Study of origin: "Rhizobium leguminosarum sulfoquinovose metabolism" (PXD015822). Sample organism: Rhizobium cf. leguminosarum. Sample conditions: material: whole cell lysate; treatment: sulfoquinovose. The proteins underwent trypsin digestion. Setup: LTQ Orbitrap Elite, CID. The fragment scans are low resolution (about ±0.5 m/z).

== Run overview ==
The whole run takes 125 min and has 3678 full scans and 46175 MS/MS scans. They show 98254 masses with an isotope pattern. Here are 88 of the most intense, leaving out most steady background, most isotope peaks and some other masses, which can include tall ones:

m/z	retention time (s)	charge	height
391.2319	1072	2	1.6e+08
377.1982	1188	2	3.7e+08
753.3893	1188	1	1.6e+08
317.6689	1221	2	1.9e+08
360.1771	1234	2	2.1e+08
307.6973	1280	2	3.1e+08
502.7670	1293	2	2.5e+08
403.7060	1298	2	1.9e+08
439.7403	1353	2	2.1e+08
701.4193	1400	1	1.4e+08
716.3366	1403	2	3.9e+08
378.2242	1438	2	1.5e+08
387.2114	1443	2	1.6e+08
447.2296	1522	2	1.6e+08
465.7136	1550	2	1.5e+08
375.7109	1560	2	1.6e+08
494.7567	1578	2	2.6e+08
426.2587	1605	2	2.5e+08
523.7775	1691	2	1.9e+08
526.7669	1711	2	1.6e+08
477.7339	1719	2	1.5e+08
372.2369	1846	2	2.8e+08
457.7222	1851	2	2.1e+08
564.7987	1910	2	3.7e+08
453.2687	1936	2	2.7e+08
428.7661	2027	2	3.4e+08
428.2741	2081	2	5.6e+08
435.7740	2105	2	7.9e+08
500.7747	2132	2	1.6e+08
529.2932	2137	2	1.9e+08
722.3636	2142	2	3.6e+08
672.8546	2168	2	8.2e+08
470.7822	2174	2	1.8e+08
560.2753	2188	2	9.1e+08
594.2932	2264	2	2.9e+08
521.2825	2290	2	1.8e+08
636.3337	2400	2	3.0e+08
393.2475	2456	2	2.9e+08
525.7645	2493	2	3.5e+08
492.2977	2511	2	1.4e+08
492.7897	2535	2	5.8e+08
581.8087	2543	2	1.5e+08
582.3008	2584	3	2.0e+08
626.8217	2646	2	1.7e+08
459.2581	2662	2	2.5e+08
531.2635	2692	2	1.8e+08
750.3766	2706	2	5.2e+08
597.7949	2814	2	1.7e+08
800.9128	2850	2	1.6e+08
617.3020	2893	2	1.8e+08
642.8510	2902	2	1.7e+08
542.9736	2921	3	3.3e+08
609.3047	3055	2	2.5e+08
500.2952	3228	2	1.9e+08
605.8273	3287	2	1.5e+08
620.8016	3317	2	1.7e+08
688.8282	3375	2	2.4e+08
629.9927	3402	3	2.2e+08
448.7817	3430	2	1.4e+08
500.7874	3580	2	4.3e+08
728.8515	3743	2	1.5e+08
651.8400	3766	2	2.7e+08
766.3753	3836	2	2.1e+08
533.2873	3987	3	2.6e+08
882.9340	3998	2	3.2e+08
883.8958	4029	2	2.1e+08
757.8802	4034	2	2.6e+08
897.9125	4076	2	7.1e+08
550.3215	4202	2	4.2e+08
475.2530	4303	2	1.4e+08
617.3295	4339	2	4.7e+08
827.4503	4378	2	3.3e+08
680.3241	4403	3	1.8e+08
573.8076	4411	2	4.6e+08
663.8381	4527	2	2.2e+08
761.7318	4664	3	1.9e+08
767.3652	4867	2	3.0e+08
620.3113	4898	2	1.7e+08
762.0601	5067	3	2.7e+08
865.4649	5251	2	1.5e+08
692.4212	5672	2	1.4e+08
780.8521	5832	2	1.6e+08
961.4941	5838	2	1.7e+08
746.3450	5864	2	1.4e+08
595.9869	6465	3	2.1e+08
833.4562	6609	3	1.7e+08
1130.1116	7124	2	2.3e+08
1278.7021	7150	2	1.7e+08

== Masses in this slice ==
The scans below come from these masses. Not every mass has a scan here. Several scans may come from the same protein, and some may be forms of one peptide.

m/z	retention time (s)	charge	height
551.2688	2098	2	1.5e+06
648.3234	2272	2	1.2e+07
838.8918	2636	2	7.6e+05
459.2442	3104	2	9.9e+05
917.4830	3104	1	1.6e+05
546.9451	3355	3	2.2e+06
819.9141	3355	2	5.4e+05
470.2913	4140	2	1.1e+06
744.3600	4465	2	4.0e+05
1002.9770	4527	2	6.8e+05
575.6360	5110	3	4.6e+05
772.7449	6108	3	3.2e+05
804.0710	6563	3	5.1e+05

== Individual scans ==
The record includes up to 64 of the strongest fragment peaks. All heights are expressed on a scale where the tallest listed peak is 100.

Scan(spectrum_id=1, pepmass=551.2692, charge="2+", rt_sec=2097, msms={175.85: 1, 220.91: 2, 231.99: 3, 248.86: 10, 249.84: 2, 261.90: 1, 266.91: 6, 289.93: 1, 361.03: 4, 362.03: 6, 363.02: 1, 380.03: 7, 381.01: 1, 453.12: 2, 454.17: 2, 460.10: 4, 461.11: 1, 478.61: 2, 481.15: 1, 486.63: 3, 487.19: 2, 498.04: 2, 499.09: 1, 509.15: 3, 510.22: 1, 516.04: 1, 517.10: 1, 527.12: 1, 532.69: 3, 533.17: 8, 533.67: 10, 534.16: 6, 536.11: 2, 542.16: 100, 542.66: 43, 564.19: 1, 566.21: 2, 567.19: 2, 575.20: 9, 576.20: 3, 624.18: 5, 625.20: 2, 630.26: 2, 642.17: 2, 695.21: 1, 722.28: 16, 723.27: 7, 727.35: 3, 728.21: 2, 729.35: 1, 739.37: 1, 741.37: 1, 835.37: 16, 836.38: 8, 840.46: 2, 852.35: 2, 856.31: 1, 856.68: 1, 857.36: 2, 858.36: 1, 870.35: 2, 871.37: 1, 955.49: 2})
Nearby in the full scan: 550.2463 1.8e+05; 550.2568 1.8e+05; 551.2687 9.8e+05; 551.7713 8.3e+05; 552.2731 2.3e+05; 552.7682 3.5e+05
Fragment assignments:
542.16 → precursor-H2O++
835.37 → y7
722.28 → y6
248.86 → b2-H2O
575.20 → y5
836.38 → y7 isotope
380.03 → b3
266.91 → b2
362.03 → b3-H2O
624.18 → b5-H2O
460.10 → y4
361.03 → y3
486.63 → y8++
231.99 → y2
576.20 → y5 isotope
509.15 → b4-H2O
852.35 → b7-H2O
870.35 → b7
642.17 → b5
625.20 → b5-H2O isotope
381.01 → b3 isotope
461.11 → y4 isotope
871.37 → b7 isotope
363.02 → b3-H2O isotope
510.22 → b4-H2O isotope
Interpretation: EHLFDVEGR (prob. 99%)

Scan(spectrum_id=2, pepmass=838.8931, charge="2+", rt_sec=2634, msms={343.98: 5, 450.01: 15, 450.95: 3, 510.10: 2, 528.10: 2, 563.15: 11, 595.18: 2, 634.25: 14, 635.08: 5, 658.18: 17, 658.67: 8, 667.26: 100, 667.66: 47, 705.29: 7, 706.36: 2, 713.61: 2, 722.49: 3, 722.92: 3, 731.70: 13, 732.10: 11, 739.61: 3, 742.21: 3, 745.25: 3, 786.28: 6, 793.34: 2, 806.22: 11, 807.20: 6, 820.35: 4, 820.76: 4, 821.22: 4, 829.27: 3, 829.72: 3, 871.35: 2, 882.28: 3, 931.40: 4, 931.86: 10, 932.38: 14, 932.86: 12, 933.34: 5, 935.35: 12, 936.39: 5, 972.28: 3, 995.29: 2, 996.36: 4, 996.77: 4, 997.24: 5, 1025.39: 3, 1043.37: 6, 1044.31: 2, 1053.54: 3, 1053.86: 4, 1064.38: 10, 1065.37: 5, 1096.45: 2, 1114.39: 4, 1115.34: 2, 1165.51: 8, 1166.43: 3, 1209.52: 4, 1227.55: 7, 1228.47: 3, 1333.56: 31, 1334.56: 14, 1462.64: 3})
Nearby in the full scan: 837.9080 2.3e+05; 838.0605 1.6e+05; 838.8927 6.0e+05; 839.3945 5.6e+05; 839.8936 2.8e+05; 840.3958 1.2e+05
Fragment assignments:
667.26 → y12++
1333.56 → y12
658.18 → y12-H2O++
450.01 → y3
1334.56 → y12 isotope
634.25 → y5
731.70 → y13++
935.35 → y8
563.15 → y4
806.22 → y7
1064.38 → y9
1165.51 → y10
1227.55 → b12
705.29 → y6
1043.37 → b10
807.20 → y7 isotope
635.08 → y5 isotope
936.39 → y8 isotope
343.98 → b3
1065.37 → y9 isotope
1114.39 → b11
1209.52 → b12-H2O
972.28 → b9
1166.43 → y10 isotope
1462.64 → y13
450.95 → y3 isotope
1025.39 → b10-H2O
742.21 → b7
1228.47 → b12 isotope
706.36 → y6 isotope
871.35 → b8
1096.45 → b11-H2O
595.18 → b6-H2O
1044.31 → b10 isotope
1115.34 → b11 isotope
Interpretation: TLEPATEETAAIC[Carbamidomethyl]DR (prob. 99%)

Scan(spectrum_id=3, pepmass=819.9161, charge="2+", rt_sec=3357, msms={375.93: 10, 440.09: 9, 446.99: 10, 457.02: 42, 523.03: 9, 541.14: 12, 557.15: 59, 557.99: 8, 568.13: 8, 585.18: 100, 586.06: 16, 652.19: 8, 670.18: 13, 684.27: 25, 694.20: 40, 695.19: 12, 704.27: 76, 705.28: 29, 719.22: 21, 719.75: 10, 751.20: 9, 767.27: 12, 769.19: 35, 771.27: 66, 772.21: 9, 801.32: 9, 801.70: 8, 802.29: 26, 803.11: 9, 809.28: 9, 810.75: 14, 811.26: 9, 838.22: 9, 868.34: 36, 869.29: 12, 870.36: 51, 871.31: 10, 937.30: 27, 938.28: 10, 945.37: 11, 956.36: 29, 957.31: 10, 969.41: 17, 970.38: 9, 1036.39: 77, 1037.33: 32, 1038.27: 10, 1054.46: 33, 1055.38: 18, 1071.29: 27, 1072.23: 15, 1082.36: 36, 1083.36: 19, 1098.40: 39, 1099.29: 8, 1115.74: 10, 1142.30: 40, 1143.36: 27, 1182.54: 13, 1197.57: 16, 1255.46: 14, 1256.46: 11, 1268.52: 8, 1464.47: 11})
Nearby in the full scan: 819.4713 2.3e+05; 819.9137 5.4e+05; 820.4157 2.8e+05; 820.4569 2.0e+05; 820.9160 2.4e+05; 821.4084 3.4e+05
Fragment assignments:
557.15 → y5
1142.30 → y10
694.20 → y6
1082.36 → b10
956.36 → y8
1071.29 → y9
1143.36 → y10 isotope
802.29 → a8
1083.36 → b10 isotope
1072.23 → y9 isotope
810.75 → precursor-H2O++
1255.46 → y11
695.19 → y6 isotope
1256.46 → y11 isotope
1464.47 → b14
945.37 → b9
957.31 → y8 isotope
809.28 → y7
557.99 → y5 isotope
568.13 → b6
Interpretation: LAQALADFDHPGLDR (prob. 99%)

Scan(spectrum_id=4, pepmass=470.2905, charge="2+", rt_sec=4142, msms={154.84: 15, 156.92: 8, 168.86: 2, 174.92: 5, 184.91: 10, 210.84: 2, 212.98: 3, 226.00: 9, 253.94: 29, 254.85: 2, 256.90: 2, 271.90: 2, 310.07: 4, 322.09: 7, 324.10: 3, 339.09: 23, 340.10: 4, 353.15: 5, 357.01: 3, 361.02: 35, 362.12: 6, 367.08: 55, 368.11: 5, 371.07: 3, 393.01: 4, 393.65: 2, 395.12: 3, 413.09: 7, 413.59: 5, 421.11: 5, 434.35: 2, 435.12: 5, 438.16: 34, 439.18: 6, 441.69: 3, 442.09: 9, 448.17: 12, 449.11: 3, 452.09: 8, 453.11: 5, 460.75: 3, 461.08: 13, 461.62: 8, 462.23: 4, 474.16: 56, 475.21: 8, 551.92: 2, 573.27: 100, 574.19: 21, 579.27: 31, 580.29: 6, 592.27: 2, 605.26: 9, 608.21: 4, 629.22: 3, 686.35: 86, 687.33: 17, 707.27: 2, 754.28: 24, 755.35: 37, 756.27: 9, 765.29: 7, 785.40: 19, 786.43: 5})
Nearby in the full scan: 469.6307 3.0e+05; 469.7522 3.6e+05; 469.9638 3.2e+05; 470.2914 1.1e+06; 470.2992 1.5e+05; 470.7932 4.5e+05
Fragment assignments:
573.27 → y4
686.35 → y5
474.16 → y3
367.08 → b4
361.02 → y2
579.27 → b6
253.94 → b3
339.09 → a4
574.19 → y4 isotope
785.40 → y6
687.33 → y5 isotope
154.84 → b2
461.08 → precursor-H2O++
448.17 → b5-H2O
226.00 → a3
475.21 → y3 isotope
765.29 → b7
580.29 → b6 isotope
362.12 → y2 isotope
174.92 → y1
786.43 → y6 isotope
368.11 → b4 isotope
441.69 → y7++
449.11 → b5-H2O isotope
Interpretation: GPVLVIWR (prob. 95%)

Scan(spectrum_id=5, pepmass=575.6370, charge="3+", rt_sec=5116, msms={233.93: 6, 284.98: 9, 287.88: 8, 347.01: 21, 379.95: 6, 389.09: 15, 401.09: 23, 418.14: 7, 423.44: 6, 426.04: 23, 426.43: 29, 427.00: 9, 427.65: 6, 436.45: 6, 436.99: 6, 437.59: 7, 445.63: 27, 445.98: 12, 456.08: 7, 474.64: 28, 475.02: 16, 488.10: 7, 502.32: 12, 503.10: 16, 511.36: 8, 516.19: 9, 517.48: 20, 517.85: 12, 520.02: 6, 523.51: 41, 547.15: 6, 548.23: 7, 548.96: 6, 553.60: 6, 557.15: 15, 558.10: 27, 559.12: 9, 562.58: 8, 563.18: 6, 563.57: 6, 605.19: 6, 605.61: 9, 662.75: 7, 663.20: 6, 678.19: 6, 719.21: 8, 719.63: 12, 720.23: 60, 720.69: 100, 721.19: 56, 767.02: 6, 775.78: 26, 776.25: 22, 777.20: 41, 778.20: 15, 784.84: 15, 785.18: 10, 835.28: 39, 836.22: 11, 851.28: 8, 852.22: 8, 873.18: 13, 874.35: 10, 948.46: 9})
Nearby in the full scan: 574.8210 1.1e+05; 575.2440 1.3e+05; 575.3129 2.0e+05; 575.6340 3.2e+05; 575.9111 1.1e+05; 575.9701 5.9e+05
Fragment assignments:
720.23 → y6
777.20 → b8
835.28 → y7
474.64 → y8++
445.63 → b9++
775.78 → b15++
401.09 → y3
503.10 → b10++
389.09 → b8++
778.20 → b8 isotope
836.22 → y7 isotope
516.19 → y4
948.46 → y8
605.61 → b12++
719.21 → b14++
418.14 → y7++
662.75 → b13++
488.10 → b5-H2O
678.19 → b7
Interpretation: GHTIPDGVIDFGDIIR (prob. 99%)

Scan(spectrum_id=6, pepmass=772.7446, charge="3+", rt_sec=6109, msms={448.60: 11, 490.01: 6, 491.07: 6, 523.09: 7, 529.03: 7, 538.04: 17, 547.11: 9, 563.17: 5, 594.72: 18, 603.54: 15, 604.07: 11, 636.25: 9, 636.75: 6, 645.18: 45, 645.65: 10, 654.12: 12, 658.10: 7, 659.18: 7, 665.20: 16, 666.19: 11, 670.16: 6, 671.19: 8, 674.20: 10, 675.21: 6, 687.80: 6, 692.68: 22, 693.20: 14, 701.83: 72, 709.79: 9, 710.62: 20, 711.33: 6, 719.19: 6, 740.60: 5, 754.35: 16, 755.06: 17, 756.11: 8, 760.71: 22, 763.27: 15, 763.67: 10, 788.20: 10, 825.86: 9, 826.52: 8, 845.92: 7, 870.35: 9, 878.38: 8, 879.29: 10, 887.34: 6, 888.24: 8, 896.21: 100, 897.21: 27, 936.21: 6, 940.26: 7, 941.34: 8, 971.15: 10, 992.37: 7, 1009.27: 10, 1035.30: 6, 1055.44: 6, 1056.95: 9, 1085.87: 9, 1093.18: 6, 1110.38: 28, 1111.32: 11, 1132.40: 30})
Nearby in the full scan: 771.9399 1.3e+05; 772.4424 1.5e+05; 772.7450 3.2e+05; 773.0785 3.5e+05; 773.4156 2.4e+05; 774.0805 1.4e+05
Fragment assignments:
896.21 → y8 or y16-H2O++
701.83 → b13-H2O++
645.18 → b12-H2O++
604.07 → b11++
971.15 → b17++
636.25 → y6 or b6
1085.87 → b20++
1056.95 → b19++
Interpretation: SGIHLQELNTLTLPYLFGDGK (prob. 99%)

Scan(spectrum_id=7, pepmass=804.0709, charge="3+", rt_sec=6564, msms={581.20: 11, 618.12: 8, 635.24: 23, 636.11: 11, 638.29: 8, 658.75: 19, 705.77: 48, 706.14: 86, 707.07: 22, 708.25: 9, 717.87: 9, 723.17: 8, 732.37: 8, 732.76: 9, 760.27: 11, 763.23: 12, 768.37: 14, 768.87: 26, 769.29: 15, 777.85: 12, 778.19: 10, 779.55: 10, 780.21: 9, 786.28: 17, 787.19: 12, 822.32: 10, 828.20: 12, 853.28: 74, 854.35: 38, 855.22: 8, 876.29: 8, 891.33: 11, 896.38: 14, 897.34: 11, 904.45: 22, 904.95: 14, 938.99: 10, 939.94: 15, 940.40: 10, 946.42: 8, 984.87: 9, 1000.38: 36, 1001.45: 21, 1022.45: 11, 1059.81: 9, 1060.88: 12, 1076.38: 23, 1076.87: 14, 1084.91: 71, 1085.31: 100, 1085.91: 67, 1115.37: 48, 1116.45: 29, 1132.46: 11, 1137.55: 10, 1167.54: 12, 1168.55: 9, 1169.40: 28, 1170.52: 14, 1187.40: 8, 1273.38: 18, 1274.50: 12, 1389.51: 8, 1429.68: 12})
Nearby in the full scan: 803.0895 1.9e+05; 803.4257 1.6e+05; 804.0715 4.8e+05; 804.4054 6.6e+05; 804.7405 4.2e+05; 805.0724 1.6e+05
Fragment assignments:
1085.31 → y19++
706.14 → y6
853.28 → y7
1115.37 → y9
705.77 → b13++
854.35 → y7 isotope
1000.38 → y8
1116.45 → y9 isotope
635.24 → y5
707.07 → y6 isotope
1001.45 → y8 isotope
1273.38 → y11
1274.50 → y11 isotope
1022.45 → b9
636.11 → y5 isotope
1132.46 → b20++
1137.55 → b10
822.32 → b7
779.55 → b14++
618.12 → y5-NH3
Interpretation: IKPPLC[Carbamidomethyl]LSIDSADFFADMLEK (prob. 50%); else IKPPLC[Carbamidomethyl]ISIDSADFFADMLEK (prob. 50%)

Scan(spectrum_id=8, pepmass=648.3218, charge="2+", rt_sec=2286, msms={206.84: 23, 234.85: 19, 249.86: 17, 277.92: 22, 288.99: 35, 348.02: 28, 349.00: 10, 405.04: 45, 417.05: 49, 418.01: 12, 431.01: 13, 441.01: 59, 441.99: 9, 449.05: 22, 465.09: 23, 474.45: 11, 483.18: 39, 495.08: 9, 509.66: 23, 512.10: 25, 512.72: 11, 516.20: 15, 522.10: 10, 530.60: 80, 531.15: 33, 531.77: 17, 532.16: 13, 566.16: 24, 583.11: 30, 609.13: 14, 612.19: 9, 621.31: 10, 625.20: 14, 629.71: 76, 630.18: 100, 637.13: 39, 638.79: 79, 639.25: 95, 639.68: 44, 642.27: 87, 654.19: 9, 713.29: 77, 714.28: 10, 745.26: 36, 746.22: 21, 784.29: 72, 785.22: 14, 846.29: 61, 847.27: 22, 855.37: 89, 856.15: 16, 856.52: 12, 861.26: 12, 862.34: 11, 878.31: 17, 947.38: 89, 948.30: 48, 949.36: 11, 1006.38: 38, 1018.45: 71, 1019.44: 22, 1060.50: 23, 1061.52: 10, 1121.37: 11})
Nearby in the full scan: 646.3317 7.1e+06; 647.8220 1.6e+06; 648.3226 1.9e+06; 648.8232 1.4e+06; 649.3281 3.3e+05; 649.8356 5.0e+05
Fragment assignments:
639.25 → precursor-H2O++
855.37 → y8
642.27 → y5
713.29 → y6
784.29 → y7
1018.45 → y9
441.01 → b3
417.05 → y3
637.13 → b6-NH3
583.11 → b5
512.10 → b4
566.16 → b5-NH3
509.66 → y9++
1019.44 → y9 isotope
277.92 → b2
625.20 → y5-NH3
785.22 → y7 isotope
418.01 → y3 isotope
861.26 → b8-H2O
1121.37 → b10
714.28 → y6 isotope
441.99 → b3 isotope
654.19 → b6
495.08 → b4-NH3
Interpretation: NYYAAAPQIER (prob. 99%)

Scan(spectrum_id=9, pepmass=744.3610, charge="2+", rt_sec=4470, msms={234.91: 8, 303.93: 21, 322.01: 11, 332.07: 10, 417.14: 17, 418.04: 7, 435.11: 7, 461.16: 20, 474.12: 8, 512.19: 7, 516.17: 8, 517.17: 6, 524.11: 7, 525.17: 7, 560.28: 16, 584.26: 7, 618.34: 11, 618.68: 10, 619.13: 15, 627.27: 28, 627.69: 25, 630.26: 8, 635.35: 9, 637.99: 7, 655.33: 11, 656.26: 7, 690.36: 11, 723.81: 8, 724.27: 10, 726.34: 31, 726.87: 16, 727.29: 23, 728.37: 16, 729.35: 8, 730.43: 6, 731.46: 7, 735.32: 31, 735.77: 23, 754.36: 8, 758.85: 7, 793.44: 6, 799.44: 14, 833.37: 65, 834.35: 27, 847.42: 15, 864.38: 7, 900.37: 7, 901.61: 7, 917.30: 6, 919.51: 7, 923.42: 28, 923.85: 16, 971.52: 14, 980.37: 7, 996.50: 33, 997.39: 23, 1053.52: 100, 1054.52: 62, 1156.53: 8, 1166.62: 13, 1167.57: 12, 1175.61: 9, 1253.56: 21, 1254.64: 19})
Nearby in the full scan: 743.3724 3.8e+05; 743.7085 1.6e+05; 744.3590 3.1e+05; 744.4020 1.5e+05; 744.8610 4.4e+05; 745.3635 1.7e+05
Fragment assignments:
1053.52 → y10
833.37 → y8
1054.52 → y10 isotope
996.50 → y9
735.32 → precursor-H2O++
627.27 → a6 or y12++
834.35 → y8 isotope
997.39 → y9 isotope
1253.56 → y12
461.16 → y5
1254.64 → y12 isotope
417.14 → b4-H2O
560.28 → y6
1166.62 → y11
1167.57 → y11 isotope
322.01 → b3
655.33 → b6
332.07 → y4
724.27 → b7-H2O
474.12 → b5-H2O
1156.53 → b10
900.37 → a8
435.11 → b4
584.26 → y11++
Interpretation: SFSIGYSWVEGGAK (prob. 99%)

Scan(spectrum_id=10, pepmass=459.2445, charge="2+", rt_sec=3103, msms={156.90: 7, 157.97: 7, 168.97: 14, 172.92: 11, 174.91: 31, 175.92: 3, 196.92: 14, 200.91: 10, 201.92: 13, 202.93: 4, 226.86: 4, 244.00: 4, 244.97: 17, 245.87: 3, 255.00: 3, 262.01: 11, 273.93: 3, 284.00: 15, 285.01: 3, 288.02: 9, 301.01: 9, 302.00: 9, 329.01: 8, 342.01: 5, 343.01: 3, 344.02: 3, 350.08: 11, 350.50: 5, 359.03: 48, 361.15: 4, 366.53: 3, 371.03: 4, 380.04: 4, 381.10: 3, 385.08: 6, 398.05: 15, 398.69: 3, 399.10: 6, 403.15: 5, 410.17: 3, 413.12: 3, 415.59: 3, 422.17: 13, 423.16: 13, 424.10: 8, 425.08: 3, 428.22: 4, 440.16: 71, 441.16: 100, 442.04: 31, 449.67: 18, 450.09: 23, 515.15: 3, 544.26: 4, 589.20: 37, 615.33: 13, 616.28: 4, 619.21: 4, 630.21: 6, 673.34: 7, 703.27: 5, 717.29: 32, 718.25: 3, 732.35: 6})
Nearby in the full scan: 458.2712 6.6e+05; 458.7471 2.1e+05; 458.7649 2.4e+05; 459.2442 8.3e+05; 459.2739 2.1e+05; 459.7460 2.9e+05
Fragment assignments:
359.03 → y5++
589.20 → y4
717.29 → y5
174.91 → y1
450.09 → precursor-H2O++
172.92 → a2
200.91 → b2
301.01 → a3
288.02 → y2
329.01 → b3
385.08 → y3-H2O
630.21 → b5
403.15 → y3
718.25 → y5 isotope
515.15 → b4
Interpretation: SLQWDLR (prob. 85%)

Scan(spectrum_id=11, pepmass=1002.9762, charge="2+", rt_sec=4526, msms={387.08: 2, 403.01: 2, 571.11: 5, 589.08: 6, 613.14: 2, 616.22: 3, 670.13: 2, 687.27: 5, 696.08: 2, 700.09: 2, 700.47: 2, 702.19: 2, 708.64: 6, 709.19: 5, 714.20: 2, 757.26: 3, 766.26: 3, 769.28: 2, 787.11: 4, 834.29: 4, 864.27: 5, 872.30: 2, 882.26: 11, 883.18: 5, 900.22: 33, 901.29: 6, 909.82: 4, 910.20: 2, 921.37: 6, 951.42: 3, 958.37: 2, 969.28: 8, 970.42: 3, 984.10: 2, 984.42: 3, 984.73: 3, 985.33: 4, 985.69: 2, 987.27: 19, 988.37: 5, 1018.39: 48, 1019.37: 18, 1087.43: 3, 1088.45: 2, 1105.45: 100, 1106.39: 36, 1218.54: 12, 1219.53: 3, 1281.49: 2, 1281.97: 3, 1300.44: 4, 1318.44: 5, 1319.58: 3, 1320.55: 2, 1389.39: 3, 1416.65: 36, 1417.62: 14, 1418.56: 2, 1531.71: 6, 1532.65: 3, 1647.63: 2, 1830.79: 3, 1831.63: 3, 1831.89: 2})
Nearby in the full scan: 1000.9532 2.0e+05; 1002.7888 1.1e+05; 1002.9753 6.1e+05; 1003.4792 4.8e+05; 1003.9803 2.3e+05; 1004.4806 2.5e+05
Fragment assignments:
1105.45 → y10
1018.39 → y9
1106.39 → y10 isotope
1416.65 → y13
900.22 → b9
987.27 → b10
1019.37 → y9 isotope
1417.62 → y13 isotope
1218.54 → y11
882.26 → b9-H2O
969.28 → b10-H2O
1531.71 → y14
589.08 → b6
901.29 → b9 isotope
921.37 → y8
687.27 → y6
1318.44 → b13
883.18 → b9-H2O isotope
571.11 → b6-H2O
988.37 → b10 isotope
909.82 → y17++
1300.44 → b13-H2O
787.11 → b8
834.29 → y7
1532.65 → y14 isotope
1219.53 → y11 isotope
1389.39 → b14
970.42 → b10-H2O isotope
1831.63 → b18 isotope
1830.79 → b18
1087.43 → y10-H2O
616.22 → y5
766.26 → y14++
757.26 → y14-H2O++
387.08 → y3
769.28 → b8-H2O
872.30 → a9
Interpretation: GETADDPTISPSFANDLVR (prob. 99%)

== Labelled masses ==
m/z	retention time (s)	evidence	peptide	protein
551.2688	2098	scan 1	EHLFDVEGR	Aminotransferase (A0A4Q8Y4Q0)
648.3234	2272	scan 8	NYYAAAPQIER	Aminotransferase (A0A4Q8Y4Q0)
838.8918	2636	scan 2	TLEPATEETAAIC[Carbamidomethyl]DR	Aminotransferase (A0A4Q8Y4Q0)
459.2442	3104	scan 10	SLQWDLR	Aminotransferase (A0A4Q8Y4Q0)
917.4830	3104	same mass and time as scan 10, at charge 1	SLQWDLR	Aminotransferase (A0A4Q8Y4Q0)
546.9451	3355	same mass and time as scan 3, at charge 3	LAQALADFDHPGLDR	Aminotransferase (A0A4Q8Y4Q0)
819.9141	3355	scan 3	LAQALADFDHPGLDR	Aminotransferase (A0A4Q8Y4Q0)
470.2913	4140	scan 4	GPVLVIWR	rgtC
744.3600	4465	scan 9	SFSIGYSWVEGGAK	rgtC
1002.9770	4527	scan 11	GETADDPTISPSFANDLVR	rgtC
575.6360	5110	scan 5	GHTIPDGVIDFGDIIR	Aminotransferase (A0A4Q8Y4Q0)
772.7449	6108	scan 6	SGIHLQELNTLTLPYLFGDGK	rgtC
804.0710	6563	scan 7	IKPPLC[Carbamidomethyl]LSIDSADFFADMLEK (I or L uncertain)	Aminotransferase (A0A4Q8Y4Q0)

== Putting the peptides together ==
- Scans 1, 2, 3, 5, 7, 8 and 10: 7 peptides of Aminotransferase (ELI03_23105, A0A4Q8Y4Q0, Rhizobium leguminosarum). These scans cover residues 145-166, 228-243, 566-576, 580-588, 915-929 and 949-969 of its 975 residues.
- Scans 4, 6, 9 and 11: 4 peptides of Lipopolysaccharide core galacturonosyltransferase RgtC (rgtC, A0A2K9Z0G5, Rhizobium leguminosarum). These scans cover residues 435-482 and 484-497 of its 497 residues.